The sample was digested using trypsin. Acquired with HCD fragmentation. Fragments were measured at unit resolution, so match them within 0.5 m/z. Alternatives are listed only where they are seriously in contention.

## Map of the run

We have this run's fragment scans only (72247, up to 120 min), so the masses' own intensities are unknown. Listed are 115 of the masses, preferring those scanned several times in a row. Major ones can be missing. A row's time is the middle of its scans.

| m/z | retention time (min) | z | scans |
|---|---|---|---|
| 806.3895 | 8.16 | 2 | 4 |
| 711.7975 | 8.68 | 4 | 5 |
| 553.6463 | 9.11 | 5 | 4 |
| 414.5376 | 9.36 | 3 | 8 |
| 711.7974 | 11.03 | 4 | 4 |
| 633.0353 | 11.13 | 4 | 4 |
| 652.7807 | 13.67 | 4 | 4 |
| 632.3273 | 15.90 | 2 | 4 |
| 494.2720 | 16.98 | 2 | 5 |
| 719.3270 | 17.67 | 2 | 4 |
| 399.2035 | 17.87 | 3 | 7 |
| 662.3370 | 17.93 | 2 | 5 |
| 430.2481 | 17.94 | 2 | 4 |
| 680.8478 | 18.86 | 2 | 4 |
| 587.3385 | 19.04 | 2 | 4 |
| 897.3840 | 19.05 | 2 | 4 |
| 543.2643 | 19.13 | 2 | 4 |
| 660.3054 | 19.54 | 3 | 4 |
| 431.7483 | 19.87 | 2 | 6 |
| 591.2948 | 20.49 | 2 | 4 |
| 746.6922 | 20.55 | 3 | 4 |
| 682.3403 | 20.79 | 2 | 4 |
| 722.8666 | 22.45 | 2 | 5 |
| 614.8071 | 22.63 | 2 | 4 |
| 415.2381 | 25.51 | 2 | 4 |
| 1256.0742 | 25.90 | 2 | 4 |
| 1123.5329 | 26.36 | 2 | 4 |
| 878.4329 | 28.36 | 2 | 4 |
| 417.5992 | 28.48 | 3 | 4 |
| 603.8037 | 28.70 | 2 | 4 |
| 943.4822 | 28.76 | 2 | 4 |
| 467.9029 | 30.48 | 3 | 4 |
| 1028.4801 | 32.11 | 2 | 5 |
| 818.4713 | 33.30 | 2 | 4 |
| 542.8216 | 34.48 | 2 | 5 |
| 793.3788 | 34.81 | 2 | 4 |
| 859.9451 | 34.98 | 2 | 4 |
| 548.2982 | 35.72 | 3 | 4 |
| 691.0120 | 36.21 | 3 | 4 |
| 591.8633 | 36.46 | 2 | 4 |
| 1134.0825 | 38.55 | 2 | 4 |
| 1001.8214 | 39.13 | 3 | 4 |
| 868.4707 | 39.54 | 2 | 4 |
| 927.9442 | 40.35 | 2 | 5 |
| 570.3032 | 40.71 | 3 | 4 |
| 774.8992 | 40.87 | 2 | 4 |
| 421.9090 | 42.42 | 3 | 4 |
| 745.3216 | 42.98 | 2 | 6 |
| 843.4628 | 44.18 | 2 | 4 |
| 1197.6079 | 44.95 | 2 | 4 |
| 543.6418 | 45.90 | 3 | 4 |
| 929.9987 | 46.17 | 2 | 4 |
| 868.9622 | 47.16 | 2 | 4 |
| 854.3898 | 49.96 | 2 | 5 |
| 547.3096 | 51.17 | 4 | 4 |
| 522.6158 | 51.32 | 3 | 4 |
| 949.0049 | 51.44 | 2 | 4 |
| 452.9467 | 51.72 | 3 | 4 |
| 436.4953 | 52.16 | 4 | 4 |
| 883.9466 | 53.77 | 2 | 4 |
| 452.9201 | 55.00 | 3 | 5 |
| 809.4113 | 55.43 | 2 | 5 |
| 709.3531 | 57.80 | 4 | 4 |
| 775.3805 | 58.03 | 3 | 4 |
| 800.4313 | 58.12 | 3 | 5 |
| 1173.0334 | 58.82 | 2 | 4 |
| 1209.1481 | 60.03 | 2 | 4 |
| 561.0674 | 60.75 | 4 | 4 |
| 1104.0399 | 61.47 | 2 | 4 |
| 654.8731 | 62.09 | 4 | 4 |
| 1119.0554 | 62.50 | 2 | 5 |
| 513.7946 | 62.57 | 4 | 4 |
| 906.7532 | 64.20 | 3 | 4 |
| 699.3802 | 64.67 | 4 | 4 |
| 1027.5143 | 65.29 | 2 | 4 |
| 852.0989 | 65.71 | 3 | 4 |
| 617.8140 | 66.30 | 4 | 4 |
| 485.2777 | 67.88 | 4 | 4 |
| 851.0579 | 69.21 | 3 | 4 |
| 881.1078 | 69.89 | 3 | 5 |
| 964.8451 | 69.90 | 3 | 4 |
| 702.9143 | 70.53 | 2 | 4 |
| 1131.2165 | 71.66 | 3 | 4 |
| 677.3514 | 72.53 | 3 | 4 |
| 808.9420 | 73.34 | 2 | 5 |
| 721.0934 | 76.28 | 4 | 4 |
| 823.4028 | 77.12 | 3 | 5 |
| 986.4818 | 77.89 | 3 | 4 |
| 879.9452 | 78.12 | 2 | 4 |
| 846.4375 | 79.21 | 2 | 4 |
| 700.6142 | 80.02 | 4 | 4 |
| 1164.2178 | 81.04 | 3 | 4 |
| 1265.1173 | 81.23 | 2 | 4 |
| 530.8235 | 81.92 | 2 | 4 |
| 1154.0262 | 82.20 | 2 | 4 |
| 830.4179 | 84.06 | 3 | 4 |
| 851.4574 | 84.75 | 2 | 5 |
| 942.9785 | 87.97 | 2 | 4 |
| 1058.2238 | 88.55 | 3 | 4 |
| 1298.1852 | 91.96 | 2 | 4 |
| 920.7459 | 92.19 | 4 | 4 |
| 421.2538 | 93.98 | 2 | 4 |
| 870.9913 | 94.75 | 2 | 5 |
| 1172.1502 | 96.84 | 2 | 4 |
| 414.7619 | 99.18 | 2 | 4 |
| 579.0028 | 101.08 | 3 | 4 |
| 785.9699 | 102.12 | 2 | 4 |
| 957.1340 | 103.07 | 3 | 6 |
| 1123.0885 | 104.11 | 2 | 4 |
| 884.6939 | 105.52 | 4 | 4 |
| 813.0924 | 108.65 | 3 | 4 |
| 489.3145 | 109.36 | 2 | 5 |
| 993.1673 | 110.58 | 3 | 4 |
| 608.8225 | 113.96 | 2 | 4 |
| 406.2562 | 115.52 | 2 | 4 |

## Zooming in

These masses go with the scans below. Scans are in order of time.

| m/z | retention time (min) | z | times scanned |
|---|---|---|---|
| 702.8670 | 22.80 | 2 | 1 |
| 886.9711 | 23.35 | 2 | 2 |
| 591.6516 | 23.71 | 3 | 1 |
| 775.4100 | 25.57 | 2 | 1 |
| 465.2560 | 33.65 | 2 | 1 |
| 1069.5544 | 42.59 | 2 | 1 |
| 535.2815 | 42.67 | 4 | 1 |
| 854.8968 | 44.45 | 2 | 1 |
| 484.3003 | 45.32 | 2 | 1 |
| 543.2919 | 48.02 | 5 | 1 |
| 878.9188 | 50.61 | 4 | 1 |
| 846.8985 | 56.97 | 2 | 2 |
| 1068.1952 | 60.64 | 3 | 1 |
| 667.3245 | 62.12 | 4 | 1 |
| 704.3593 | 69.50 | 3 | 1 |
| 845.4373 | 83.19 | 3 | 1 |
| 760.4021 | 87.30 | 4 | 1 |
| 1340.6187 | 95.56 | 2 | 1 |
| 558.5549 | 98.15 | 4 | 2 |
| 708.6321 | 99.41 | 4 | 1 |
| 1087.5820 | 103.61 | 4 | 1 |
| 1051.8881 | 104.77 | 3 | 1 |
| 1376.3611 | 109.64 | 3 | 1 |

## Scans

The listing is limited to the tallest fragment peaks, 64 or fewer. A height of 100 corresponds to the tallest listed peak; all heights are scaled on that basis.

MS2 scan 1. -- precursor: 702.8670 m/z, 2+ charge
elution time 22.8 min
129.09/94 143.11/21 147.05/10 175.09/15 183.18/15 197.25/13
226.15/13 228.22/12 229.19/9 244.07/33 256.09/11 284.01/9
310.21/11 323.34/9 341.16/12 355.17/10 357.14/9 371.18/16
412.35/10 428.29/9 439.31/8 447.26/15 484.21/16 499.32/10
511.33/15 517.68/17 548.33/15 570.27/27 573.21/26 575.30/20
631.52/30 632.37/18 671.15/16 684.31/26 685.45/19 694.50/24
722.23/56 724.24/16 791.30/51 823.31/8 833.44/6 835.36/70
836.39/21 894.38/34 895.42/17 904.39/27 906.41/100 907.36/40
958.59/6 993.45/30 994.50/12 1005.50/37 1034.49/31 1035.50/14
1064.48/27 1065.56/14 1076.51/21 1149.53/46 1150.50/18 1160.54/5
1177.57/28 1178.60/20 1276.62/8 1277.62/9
Peptide: AAIDKALSNNMTR (99%)
Fragment annotation:
ion	m/z
y1	175.09
y6	722.23
y7	835.36
y8	906.41
y9	1034.49
y9^2	517.68
y10	1149.53
y10^2	575.30
b2	143.11
b3	256.09
b4	371.18
b5	499.32
b6	570.27
a3	228.22
y7+i	836.39
y8+i	907.36
y9+i	1035.50
y10+i	1150.50

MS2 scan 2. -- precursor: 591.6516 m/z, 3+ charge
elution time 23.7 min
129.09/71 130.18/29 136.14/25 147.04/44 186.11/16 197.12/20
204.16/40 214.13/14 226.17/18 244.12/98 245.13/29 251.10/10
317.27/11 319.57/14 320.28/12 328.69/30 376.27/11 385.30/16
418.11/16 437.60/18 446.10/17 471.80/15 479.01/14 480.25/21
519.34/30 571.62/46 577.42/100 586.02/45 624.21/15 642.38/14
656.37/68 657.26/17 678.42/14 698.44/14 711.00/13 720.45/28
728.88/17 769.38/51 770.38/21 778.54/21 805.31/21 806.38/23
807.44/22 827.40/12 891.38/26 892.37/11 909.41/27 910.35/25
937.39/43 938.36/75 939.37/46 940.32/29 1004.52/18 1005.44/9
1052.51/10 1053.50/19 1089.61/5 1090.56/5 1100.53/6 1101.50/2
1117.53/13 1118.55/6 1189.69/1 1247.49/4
Peptide: YRNDK[Carbamyl]NGIIHTTIGK (85%)
Fragment annotation:
ion	m/z
y1	147.04
y2	204.16
y3	317.27
y4	418.11
y5	519.34
y6	656.37
y6^2	328.69
y7	769.38
y7^2	385.30
y10	1053.50
b2	320.28
b7	891.38
b7^2	446.10
b8	1004.52
b9	1117.53
b11^2	678.42
b12^2	728.88
y1-18	129.09
y2-18	186.11
b9-17	1100.53
a6	806.38
a9	1089.61
precursor-18^3	586.02
imm. Y	136.14
y6+i	657.26
y7+i	770.38
b7+i	892.37
b8+i	1005.44
b9-17+i	1101.50
b9+i	1118.55

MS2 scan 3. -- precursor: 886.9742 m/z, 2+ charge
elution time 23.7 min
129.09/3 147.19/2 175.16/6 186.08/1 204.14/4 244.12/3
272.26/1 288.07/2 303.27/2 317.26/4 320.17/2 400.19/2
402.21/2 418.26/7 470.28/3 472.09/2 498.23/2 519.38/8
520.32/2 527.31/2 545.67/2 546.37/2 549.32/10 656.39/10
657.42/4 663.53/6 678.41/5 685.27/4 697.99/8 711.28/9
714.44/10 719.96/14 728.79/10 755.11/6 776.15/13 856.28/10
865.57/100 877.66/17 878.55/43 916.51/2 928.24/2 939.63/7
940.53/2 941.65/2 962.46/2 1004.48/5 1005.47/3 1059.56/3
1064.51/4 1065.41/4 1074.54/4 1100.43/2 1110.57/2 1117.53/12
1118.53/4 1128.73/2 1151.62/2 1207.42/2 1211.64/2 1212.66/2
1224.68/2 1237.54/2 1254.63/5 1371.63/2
The same neutral mass as scan 2, in a different charge state and at about the same time. Recurring here: that scan's b9, b11^2, b12^2, y2, y3, y4, y5 and y6.
Peptide: YRNDK[Carbamyl]NGIIHTTIGK (90%)
Fragment annotation:
ion	m/z
y2	204.14
y3	317.26
y4	418.26
y5	519.38
y6	656.39
y9	939.63
y9^2	470.28
y11	1224.68
b2	320.17
b4	549.32
b8	1004.48
b9	1117.53
b10	1254.63
b11^2	678.41
b12^2	728.79
y1-18	129.09
y8-17	865.57
b10-17	1237.54
b12-18^2	719.96
precursor-18^2	877.66
y5+i	520.32
y6+i	657.42
y9+i	940.53
b8+i	1005.47
b9+i	1118.53

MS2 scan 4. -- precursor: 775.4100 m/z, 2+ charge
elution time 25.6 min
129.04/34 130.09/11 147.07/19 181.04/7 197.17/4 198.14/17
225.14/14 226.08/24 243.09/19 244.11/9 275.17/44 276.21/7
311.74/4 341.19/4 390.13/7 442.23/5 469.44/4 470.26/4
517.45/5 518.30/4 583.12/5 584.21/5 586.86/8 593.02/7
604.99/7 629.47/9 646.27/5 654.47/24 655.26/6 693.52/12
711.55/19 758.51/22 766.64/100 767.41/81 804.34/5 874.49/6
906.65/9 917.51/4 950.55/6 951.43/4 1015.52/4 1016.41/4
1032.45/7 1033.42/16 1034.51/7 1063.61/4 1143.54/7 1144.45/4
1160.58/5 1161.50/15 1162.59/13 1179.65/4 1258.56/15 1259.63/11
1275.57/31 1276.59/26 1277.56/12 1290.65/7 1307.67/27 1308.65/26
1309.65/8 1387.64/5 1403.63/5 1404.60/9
Peptide: QNPFIRFEQDKK (99%)
Fragment annotation:
ion	m/z
y1	147.07
y2	275.17
y3	390.13
y4	518.30
y7	950.55
y8	1063.61
y10	1307.67
y10^2	654.47
y11^2	711.55
b2	243.09
b8	1032.45
b9	1160.58
b10	1275.57
b11	1403.63
y1-18	129.04
y10-17	1290.65
y11-17	1404.60
b2-18	225.14
b2-17	226.08
b4-17	470.26
b5-17	583.12
b8-17	1015.52
b9-17	1143.54
b10-17	1258.56
precursor-18^2	766.64
y7+i	951.43
b9-17+i	1144.45
b10-17+i	1259.63
b10+i	1276.59
y10+i	1308.65

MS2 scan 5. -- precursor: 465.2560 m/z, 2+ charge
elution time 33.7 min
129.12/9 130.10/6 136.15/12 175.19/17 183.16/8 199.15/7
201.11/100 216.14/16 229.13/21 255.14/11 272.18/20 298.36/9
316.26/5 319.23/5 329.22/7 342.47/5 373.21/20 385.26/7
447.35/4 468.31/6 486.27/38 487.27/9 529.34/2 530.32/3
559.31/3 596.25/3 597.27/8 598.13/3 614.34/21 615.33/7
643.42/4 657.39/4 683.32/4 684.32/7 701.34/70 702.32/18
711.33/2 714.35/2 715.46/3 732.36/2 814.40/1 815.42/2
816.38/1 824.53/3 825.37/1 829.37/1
Peptide: DLSQLTPR (99%)
Fragment annotation:
ion	m/z
y1	175.19
y2	272.18
y3	373.21
y4	486.27
y5	614.34
y6	701.34
b2	229.13
b3	316.26
y2-17	255.14
y4-18	468.31
y5-18	596.25
y5-17	597.27
y6-18	683.32
y6-17	684.32
a2	201.11
a5	529.34
y4+i	487.27
y5-17+i	598.13
y5+i	615.33
y6+i	702.32

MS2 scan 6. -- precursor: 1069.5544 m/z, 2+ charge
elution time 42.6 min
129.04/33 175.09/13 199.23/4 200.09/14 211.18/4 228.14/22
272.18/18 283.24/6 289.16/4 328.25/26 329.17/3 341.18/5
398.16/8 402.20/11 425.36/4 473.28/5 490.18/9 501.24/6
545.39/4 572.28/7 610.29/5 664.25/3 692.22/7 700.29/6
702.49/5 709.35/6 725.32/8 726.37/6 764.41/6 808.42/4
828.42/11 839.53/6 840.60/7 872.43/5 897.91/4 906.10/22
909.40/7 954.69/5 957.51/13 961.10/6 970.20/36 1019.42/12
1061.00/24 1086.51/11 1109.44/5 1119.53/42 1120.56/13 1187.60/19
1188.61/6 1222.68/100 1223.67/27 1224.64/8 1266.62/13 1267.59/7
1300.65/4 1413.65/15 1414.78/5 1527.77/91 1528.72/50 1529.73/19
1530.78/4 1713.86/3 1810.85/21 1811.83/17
Peptide: KAKPGQDFFPLTVNYQER (99%)
Fragment annotation:
ion	m/z
y1	175.09
y5	709.35
y6	808.42
y7	909.40
y9	1119.53
y10	1266.62
y11	1413.65
y12	1528.72
y14	1713.86
y15	1810.85
y15^2	906.10
y16^2	970.20
b2	200.09
b3	328.25
b4	425.36
b6	610.29
b7	725.32
b8	872.43
b9	1019.42
y5-17	692.22
y16-18^2	961.10
y9+i	1120.56
y10+i	1267.59
y11+i	1414.78
y12+i	1529.73
y15+i	1811.83

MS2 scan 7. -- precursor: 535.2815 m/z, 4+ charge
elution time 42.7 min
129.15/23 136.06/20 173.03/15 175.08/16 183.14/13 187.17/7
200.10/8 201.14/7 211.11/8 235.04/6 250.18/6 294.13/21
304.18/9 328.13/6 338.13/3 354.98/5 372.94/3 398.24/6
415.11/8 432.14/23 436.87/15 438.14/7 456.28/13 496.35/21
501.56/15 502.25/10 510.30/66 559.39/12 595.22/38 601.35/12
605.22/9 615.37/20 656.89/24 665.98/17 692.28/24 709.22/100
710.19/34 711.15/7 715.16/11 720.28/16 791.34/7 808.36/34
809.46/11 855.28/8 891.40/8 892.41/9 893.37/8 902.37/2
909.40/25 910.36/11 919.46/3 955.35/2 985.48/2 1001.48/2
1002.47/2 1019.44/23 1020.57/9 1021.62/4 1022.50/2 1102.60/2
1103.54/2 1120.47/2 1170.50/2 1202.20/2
The same neutral mass as scan 6, at another charge and at about the same time. The peaks in common include scan 6's b2, b3, b9, y1, y5, y6 and y7.
Peptide: KAKPGQDFFPLTVNYQER (99%)
Fragment annotation:
ion	m/z
y1	175.08
y2	304.18
y3	432.14
y4	595.22
y5	709.22
y6	808.36
y7	909.40
b2	200.10
b3	328.13
b8^2	436.87
b9	1019.44
b9^2	510.30
b11^2	615.37
b12^2	665.98
b13^2	715.16
y3-17	415.11
y5-17	692.28
y6-17	791.34
y7-18	891.40
y7-17	892.41
b2-17	183.14
b9-18	1001.48
b12-18^2	656.89
imm. Y	136.06
y5+i	710.19
y6+i	809.46
y7+i	910.36
b9+i	1020.57

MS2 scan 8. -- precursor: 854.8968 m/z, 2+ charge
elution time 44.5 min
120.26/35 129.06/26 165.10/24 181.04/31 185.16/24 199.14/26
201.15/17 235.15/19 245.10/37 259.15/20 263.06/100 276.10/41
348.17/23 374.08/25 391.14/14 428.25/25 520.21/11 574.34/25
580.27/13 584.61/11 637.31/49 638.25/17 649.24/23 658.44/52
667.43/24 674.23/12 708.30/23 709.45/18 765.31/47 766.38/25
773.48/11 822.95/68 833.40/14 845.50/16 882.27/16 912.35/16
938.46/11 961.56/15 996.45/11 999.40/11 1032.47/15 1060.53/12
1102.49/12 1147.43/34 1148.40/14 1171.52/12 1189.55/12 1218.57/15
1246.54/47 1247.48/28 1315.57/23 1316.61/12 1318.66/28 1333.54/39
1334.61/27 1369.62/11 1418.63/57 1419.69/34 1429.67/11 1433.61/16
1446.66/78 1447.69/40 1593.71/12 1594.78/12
Peptide: FQDEEVQRDVSIM[Oxidation]P (98%)
Fragment annotation:
ion	m/z
y2	263.06
y7	833.40
y8	961.56
y9	1060.53
y10	1189.55
y11	1318.66
y12	1433.61
b2	276.10
b3	391.14
b4	520.21
b5	649.24
b8	1032.47
b9	1147.43
b9^2	574.34
b10	1246.54
b11	1333.54
b11^2	667.43
b12	1446.66
b13	1593.71
y2-18	245.10
y10-18	1171.52
y12-18^2	708.30
b2-17	259.15
b3-17	374.08
b11-18	1315.57
b12-17	1429.67
a10	1218.57
b9+i	1148.40
b10+i	1247.48
b11-18+i	1316.61
b11+i	1334.61
b12+i	1447.69
b13+i	1594.78

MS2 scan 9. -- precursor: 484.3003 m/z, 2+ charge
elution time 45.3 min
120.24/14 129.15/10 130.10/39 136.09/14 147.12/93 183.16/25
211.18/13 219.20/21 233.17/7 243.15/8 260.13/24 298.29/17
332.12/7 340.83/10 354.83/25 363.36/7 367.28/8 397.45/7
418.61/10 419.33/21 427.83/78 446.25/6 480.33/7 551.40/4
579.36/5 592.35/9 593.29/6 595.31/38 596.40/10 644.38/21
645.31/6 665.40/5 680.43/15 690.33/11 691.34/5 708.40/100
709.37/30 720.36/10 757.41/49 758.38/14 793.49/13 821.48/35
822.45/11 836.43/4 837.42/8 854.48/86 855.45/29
Peptide: LPIRVELQ (99%)
Fragment annotation:
ion	m/z
y1	147.12
y2	260.13
y5	644.38
y6	757.41
y7	854.48
y7^2	427.83
b2	211.18
b4	480.33
b5	579.36
b6	708.40
b6^2	354.83
b7	821.48
y2-17	243.15
y7-18	836.43
y7-17	837.42
b6-18	690.33
a2	183.16
a5	551.40
a6	680.43
a7	793.49
y5+i	645.31
b6+i	709.37
y6+i	758.38
b7+i	822.45
y7+i	855.45

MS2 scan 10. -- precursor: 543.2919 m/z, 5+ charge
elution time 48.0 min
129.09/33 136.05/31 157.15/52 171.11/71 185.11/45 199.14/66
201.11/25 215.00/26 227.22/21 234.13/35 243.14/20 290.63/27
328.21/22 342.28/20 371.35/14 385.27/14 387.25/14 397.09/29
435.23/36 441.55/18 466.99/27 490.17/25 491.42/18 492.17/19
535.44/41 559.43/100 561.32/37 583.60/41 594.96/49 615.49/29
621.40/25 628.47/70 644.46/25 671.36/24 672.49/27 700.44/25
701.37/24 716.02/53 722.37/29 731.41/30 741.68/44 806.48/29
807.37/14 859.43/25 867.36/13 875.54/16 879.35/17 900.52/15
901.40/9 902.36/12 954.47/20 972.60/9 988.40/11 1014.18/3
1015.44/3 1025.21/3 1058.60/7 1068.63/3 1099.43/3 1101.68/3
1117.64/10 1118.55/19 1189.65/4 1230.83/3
Peptide: RKPERSDLSADINEHLIVELYSK (99%)
Fragment annotation:
ion	m/z
y2	234.13
y3	397.09
y3^2	199.14
y10	1230.83
b7^2	435.23
b9^2	535.44
b11^2	628.47
b13^2	741.68
b14^2	806.48
b15^3	583.60
b17^2	988.40
a8	954.47
a1 or y1-18	129.09
b8^2 or y4-18	492.17
y16^3 or b16-18^3	615.49
y5-18 or b16^3	621.40
imm. Y	136.05

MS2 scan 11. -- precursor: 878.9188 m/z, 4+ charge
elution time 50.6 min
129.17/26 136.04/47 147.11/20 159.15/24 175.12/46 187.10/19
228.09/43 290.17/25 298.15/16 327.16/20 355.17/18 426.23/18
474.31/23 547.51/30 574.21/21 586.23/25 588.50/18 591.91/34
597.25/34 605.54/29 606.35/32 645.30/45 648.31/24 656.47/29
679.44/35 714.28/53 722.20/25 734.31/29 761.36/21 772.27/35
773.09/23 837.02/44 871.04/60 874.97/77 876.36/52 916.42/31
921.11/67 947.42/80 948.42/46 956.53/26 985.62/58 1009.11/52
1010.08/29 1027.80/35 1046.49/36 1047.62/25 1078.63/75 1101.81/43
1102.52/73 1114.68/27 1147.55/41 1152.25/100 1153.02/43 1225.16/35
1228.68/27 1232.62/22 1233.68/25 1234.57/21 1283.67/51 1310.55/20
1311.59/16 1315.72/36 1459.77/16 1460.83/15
Peptide: TRAAGEKPENGVFWESAGEGEYTVADITKEDR (99%)
Fragment annotation:
ion	m/z
y1	175.12
y2	290.17
y5	648.31
y6	761.36
y7	876.36
y8	947.42
y8^2	474.31
y9	1046.49
y10	1147.55
y10^2	574.21
y11	1310.55
y17^2	921.11
y18^2	985.62
y19^2	1078.63
y20^2	1152.25
b6	586.23
b7	714.28
b13^2	679.44
b14^2	772.27
b15^2	837.02
b17^2	916.42
b19^2	1009.11
b21^2	1101.81
b24^2	1283.67
b23-18^2	1225.16
imm. Y	136.04
imm. W	159.15
y8+i	948.42
y9+i	1047.62
y11+i	1311.59

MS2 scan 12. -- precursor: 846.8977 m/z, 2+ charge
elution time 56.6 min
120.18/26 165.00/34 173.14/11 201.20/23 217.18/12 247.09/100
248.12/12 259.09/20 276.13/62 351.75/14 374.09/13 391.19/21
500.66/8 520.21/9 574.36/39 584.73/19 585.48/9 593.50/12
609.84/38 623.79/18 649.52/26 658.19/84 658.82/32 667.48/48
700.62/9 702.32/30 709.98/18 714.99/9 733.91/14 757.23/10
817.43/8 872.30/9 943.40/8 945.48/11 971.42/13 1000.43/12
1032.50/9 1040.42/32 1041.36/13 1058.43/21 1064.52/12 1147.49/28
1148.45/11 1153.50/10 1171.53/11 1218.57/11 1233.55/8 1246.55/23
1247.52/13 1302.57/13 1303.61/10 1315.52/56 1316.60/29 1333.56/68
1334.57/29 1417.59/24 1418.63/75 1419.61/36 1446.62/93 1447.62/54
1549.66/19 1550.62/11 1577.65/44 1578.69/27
Relative to scan 8, the neutral mass is about 16.00 Da lighter. Shared peaks include that scan's b4, b8, b9, b9^2, b10, b11, b11^2 and b12. Moved by the same mass: that scan's b13 to 1577.65, y2 to 247.09, y7 to 817.43, y8 to 945.48, y11 to 1302.57.
Peptide: FQDEEVQRDVSIMP (99%)
Fragment annotation:
ion	m/z
y2	247.09
y7	817.43
y8	945.48
y11	1302.57
y12	1417.59
b2	276.13
b3	391.19
b4	520.21
b8	1032.50
b9	1147.49
b9^2	574.36
b10	1246.55
b10^2	623.79
b11	1333.56
b11^2	667.48
b12	1446.62
b13	1577.65
b2-17	259.09
b3-17	374.09
b11-18	1315.52
a10	1218.57
b9+i	1148.45
b10+i	1247.52
y11+i	1303.61
b11+i	1334.57
b12+i	1447.62
b13+i	1578.69

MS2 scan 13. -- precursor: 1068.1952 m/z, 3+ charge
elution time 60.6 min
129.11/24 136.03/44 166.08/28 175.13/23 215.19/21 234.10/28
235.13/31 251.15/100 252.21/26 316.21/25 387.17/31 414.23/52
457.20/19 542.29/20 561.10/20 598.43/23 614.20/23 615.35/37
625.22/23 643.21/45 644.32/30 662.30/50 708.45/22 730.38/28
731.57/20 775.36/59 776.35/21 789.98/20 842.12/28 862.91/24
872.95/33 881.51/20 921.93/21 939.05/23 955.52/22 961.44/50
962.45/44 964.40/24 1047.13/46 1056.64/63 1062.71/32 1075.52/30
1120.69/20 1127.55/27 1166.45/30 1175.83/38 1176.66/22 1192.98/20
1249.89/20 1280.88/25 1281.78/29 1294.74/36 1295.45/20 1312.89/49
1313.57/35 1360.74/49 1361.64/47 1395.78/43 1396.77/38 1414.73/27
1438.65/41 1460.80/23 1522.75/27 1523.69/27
Peptide: LHYQTPN[Deamidated]KSEQEGTEVGQTLWLTTDVAR (35%); alternatively LHYQTPNKSEQ[Deamidated]EGTEVGQTLWLTTDVAR (20%); alternatively LHYQTPNKSEQEGTEVGQ[Deamidated]TLWLTTDVAR (15%); alternatively LHYQTPNKSEQEGTEVGQTLWLTTDVAR picked at isotope +1 (5%)
Fragment annotation (best match):
ion	m/z
y1	175.13
y6	662.30
y7	775.36
y8	961.44
y12	1360.74
y13^2	730.38
y23^2	1280.88
b2	251.15
b3	414.23
b4	542.29
b5	643.21
b16^2	921.93
b23^3	881.51
b5-18	625.22
b12-18	1438.65
a8	955.52
a5 or b16^3	615.35
imm. Y	136.03
y7+i	776.35
y12+i	1361.64

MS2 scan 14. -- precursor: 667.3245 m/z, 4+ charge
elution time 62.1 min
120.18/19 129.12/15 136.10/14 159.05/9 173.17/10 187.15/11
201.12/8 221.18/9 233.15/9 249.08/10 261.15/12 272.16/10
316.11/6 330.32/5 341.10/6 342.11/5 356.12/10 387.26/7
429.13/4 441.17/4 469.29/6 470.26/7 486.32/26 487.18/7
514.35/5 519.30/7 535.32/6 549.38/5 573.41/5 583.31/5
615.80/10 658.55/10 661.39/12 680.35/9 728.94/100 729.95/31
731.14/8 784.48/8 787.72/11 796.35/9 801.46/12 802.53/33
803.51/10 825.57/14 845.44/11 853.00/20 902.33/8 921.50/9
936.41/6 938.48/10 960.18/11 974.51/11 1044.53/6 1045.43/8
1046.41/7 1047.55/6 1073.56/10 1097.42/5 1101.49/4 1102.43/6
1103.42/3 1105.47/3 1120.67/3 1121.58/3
Peptide: AGEEFTIDVTFPEEYHAENLK[Acetyl]GK (75%); alternatively AGEEFTIDVTFPEEYHAENLKGK[Acetyl] (10%)
Fragment annotation (best match):
ion	m/z
y7	801.46
y8	938.48
y9	1101.49
y10^2	615.80
y11^2	680.35
y12^2	728.94
y12^3	486.32
y13^2	802.53
y14^2	853.00
y15^2	902.33
b4	387.26
y2-17	187.15
y4-18	469.29
y5-18	583.31
y7-17	784.48
y8-17	921.50
b8-18	845.44
b10-18	1045.43
b2 or y1-18	129.12
y16^2 or b17-18^2	960.18
imm. F	120.18
imm. Y	136.10

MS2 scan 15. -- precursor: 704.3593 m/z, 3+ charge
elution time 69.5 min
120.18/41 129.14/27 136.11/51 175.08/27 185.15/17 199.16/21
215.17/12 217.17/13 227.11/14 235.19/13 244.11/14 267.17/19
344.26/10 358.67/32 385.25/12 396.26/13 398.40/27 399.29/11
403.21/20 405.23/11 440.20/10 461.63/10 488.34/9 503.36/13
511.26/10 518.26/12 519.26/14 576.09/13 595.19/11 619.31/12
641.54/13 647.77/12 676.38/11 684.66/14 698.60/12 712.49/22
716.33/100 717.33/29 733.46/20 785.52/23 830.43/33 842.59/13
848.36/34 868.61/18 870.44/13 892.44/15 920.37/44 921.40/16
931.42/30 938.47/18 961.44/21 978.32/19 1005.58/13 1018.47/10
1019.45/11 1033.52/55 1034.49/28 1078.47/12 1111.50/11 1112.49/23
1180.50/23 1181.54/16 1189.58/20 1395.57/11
Peptide: YAGERVMLLFTNPTDVER (99%)
Fragment annotation:
ion	m/z
y1	175.08
y3	403.21
y4	518.26
y5	619.31
y6	716.33
y6^2	358.67
y7	830.43
y8	931.42
y9	1078.47
b2	235.19
b6	676.38
b8	920.37
b9	1033.52
b10	1180.50
b11^2	641.54
b12	1395.57
b2-18	217.17
a8	892.44
imm. F	120.18
imm. Y	136.11
y6+i	717.33
b8+i	921.40
b9+i	1034.49
b10+i	1181.54

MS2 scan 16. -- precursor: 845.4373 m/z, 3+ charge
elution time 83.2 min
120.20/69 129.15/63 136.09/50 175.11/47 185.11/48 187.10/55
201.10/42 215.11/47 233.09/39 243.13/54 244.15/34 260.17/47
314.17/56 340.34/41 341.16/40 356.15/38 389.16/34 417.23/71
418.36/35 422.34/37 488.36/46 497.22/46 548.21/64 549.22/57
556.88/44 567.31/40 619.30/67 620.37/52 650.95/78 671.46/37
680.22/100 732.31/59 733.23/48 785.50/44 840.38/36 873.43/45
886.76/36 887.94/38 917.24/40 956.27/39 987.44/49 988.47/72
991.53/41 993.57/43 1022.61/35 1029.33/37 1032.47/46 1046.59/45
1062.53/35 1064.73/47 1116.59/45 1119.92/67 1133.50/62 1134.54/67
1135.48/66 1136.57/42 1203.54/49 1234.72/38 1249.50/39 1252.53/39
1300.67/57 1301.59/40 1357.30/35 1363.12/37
Peptide: KQGYVSTEELVEHFSVSPQTIR (30%)
Fragment annotation:
ion	m/z
y1	175.11
y3	389.16
y11	1300.67
y11^2	650.95
y21^2	1203.54
b2^2	129.15
b3	314.17
b9	1022.61
b11	1234.72
imm. F	120.20
imm. Y	136.09
y11+i	1301.59

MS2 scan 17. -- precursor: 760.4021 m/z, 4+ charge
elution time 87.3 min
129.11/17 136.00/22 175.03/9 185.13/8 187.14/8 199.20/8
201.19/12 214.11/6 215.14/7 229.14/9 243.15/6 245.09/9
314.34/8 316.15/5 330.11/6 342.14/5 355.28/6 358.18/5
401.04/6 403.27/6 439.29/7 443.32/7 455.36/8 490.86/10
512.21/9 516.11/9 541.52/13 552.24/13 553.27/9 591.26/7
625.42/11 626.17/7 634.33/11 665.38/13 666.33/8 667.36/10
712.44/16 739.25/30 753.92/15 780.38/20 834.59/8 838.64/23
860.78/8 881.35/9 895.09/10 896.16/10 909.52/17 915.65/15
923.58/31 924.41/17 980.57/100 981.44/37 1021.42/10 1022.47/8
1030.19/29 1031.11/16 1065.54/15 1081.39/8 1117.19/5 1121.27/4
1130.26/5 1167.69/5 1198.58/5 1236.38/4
Peptide: HTTVLLDEAVNGLNIRPDGIYID[Dehydrated]GTFGR (40%); alternatively HTTVLLDEAVNGLNIRPD[Dehydrated]GIYIDGTFGR (25%); alternatively HTTVLLDEAVNGLNIRPDGIYIDGT[Dehydrated]FGR (15%)
Fragment annotation (best match):
ion	m/z
y1	175.03
y6	634.33
y9^2	512.21
y15^2	838.64
y16^2	895.09
y17^2	923.58
y19^2	1030.19
y21^2	1130.26
y21^3	753.92
b4	439.29
b5	552.24
b6	665.38
b7	780.38
b8	909.52
b8^2	455.36
b9^2	490.86
b14^2	739.25
y2-18	214.11
y2-17	215.14
y21-18^2	1121.27
y20^2 or b20^2	1065.54
imm. Y	136.00

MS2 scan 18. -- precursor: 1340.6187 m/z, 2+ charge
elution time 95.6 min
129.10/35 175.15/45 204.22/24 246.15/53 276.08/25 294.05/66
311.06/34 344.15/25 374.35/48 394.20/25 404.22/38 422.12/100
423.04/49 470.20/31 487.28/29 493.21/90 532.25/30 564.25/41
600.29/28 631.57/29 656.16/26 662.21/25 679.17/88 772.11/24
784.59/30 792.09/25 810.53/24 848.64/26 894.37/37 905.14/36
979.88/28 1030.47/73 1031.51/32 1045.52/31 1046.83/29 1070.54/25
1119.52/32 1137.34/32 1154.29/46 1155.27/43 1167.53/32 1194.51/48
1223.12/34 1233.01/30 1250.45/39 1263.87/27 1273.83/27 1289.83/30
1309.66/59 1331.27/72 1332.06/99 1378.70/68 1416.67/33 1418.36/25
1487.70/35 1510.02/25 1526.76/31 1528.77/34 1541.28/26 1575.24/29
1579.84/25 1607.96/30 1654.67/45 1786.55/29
Peptide: HQQAADNNM[Oxidation]EFANYGPFELLQAR (98%)
Fragment annotation:
ion	m/z
y1	175.15
y2	246.15
y3	374.35
y4	487.28
y5	600.29
y9	1030.47
y12	1378.70
y14	1654.67
b3	394.20
b13	1487.70
b20^2	1154.29
b10-18	1137.34
b16-18	1786.55
precursor-18^2	1331.27
y9+i	1031.51

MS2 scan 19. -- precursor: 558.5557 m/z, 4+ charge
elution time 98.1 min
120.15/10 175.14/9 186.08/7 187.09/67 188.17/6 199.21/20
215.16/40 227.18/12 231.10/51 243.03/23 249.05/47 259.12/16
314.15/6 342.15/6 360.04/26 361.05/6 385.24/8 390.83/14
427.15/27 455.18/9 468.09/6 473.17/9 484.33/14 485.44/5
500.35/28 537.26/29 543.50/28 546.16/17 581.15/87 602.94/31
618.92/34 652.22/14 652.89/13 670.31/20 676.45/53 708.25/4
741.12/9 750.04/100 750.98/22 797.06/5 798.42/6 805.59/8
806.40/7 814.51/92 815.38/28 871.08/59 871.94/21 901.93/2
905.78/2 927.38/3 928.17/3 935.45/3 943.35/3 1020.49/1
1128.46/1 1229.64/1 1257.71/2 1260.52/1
Peptide: EFTLLEFFLRHQGEVLPR (99%)
Fragment annotation:
ion	m/z
y1	175.14
y3	385.24
y4	484.33
y4^2	243.03
y6	670.31
y7	798.42
y8	935.45
y9^2	546.16
y10^2	602.94
y11^2	676.45
y12^2	750.04
y12^3	500.35
y13^2	814.51
y13^3	543.50
y14^2	871.08
y14^3	581.15
y15^2	927.38
y15^3	618.92
y12-18^2	741.12
y13-18^2	805.59
b2-18	259.12
b3-18	360.04
b4-18	473.17
b11-18^2	708.25
a2	249.05
y9-18^2 or y13-18^3	537.26
imm. F	120.15
b3-18+i	361.05
y4+i	485.44

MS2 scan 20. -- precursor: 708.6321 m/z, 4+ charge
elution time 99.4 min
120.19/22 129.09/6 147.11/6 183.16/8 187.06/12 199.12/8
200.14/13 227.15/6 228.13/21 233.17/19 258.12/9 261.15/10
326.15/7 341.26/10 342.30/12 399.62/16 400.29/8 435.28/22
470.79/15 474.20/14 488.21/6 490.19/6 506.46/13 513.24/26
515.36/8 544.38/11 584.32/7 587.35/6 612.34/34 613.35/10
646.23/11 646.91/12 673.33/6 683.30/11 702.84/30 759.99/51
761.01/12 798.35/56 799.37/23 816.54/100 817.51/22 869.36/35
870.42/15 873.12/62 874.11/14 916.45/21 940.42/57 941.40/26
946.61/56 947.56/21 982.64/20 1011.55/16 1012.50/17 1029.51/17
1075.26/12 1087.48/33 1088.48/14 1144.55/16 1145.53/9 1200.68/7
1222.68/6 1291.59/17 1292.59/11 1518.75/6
Peptide: RLGGEVADAAFIINLFDLGGEQRLEK (99%)
Fragment annotation:
ion	m/z
y1	147.11
y5	673.33
y8	916.45
y9	1029.51
y9^2	515.36
y10	1144.55
y11	1291.59
y11^2	646.23
y12^2	702.84
y13	1518.75
y13^2	759.99
y14^2	816.54
y15^2	873.12
y16^2	946.61
y19^2	1075.26
b5	513.24
b6	612.34
b7	683.30
b7^2	342.30
b8	798.35
b8^2	399.62
b9	869.36
b9^2	435.28
b10	940.42
b10^2	470.79
b11	1087.48
b11^2	544.38
b12	1200.68
y2-18	258.12
y9-18	1011.55
y9-17	1012.50
a6	584.32
b6+i	613.35
b8+i	799.37
b9+i	870.42
b10+i	941.40
b11+i	1088.48
y10+i	1145.53
y11+i	1292.59

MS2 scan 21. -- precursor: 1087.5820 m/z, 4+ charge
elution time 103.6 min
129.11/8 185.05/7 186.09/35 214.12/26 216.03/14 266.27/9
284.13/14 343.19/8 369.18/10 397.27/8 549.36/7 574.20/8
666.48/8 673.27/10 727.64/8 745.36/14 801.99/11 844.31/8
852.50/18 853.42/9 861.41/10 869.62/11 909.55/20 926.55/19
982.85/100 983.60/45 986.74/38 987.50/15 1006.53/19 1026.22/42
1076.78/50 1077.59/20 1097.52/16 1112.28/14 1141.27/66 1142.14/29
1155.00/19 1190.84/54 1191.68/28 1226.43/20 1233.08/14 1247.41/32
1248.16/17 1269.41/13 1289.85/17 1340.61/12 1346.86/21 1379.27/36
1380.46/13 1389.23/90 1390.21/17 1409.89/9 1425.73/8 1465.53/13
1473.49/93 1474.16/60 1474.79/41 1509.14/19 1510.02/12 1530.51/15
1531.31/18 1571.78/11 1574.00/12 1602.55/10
Peptide: NTEQAAFVVLKSPSVPSVLVETSFITNPEEERLLGTAAFR (90%)
Fragment annotation:
ion	m/z
y14^2	801.99
y15^2	852.50
y18^2	1026.22
y19^2	1076.78
y20^2	1141.27
y21^2	1190.84
y22^2	1247.41
y24^2	1340.61
y25^2	1389.23
y25^3	926.55
y28^2	1530.51
y29^2	1574.00
b2	216.03
b8	861.41
b15	1571.78
b8-17	844.31
b7-17 or y13^2	745.36

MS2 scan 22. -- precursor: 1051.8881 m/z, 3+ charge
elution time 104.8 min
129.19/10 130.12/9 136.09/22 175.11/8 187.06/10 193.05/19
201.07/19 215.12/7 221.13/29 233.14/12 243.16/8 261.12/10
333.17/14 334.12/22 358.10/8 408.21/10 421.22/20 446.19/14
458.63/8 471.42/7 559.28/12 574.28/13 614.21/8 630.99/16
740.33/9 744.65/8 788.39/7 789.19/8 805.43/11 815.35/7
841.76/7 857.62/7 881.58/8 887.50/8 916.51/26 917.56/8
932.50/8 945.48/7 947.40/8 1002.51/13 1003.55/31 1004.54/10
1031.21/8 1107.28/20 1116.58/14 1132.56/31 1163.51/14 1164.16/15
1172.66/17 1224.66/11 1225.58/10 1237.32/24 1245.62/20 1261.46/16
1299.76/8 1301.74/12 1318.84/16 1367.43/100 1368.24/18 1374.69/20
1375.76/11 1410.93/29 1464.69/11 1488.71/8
Peptide: GYLSPYFINK[Acetyl]PETGAVELESPFILLADK (25%)
Fragment annotation:
ion	m/z
y3	333.17
y4	446.19
y5	559.28
y8	916.51
y9	1003.55
y10	1132.56
y11	1245.62
y12	1374.69
y20^2	1107.28
y21^2	1163.51
y22^2	1237.32
y23^2	1318.84
y24^2	1367.43
y25^2	1410.93
b2	221.13
b3	334.12
b4	421.22
b8^2	471.42
b14^2	805.43
b16-18^2	881.58
b18-18^2	1002.51
a2	193.05
imm. Y	136.09
y8+i	917.56
y9+i	1004.54
y12+i	1375.76

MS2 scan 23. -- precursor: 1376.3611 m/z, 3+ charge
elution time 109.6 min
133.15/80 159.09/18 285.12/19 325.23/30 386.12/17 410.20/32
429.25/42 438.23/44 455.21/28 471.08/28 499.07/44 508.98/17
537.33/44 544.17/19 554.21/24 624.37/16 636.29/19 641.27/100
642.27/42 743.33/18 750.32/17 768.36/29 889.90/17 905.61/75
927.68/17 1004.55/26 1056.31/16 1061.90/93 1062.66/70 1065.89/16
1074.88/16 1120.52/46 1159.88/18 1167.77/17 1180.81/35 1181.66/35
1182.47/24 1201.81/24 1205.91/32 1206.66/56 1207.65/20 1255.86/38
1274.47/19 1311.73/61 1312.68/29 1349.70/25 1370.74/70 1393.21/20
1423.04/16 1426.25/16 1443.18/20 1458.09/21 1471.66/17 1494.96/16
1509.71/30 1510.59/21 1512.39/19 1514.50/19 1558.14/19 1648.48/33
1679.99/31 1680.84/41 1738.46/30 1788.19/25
Peptide: QGVGLVVDPM[Oxidation]SLQYLVGGSVDYTEGLEGSRFIVTN[Deamidated]PNAK (85%)
Fragment annotation:
ion	m/z
y4	429.25
y5	544.17
y9	1004.55
y11^2	624.37
y23^2	1206.66
y24^2	1255.86
y27^2	1458.09
y29^2	1558.14
y31^3	1120.52
b3	285.12
b5	455.21
b6	554.21
b8	768.36
b21^2	1065.89
b4-17	325.23
b5-17	438.23
b6-17	537.33
b7-17	636.29
b8-18	750.32
precursor-18^3	1370.74

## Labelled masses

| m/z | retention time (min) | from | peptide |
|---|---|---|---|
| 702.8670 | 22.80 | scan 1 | AAIDKALSNNMTR |
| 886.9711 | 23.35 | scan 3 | YRNDK[Carbamyl]NGIIHTTIGK |
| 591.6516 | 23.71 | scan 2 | YRNDK[Carbamyl]NGIIHTTIGK |
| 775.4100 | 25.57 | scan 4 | QNPFIRFEQDKK |
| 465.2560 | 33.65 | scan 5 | DLSQLTPR |
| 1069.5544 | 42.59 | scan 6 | KAKPGQDFFPLTVNYQER |
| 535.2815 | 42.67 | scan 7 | KAKPGQDFFPLTVNYQER |
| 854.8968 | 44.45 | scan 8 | FQDEEVQRDVSIM[Oxidation]P |
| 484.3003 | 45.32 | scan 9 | LPIRVELQ |
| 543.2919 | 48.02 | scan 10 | RKPERSDLSADINEHLIVELYSK |
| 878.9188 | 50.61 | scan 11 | TRAAGEKPENGVFWESAGEGEYTVADITKEDR |
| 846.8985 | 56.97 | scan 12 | FQDEEVQRDVSIMP |
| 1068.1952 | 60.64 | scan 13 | LHYQTPN[Deamidated]KSEQEGTEVGQTLWLTTDVAR (only a guess) |
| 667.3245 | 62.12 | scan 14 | AGEEFTIDVTFPEEYHAENLK[Acetyl]GK (site uncertain) |
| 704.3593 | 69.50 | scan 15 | YAGERVMLLFTNPTDVER |
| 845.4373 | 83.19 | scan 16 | KQGYVSTEELVEHFSVSPQTIR (only a guess) |
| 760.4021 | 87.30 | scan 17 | HTTVLLDEAVNGLNIRPDGIYID[Dehydrated]GTFGR (site uncertain) |
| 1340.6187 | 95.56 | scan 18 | HQQAADNNM[Oxidation]EFANYGPFELLQAR |
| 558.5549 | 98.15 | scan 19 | EFTLLEFFLRHQGEVLPR |
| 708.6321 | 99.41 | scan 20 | RLGGEVADAAFIINLFDLGGEQRLEK |
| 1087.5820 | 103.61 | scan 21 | NTEQAAFVVLKSPSVPSVLVETSFITNPEEERLLGTAAFR |
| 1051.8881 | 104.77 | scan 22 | GYLSPYFINK[Acetyl]PETGAVELESPFILLADK (only a guess) |
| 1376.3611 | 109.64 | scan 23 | QGVGLVVDPM[Oxidation]SLQYLVGGSVDYTEGLEGSRFIVTN[Deamidated]PNAK |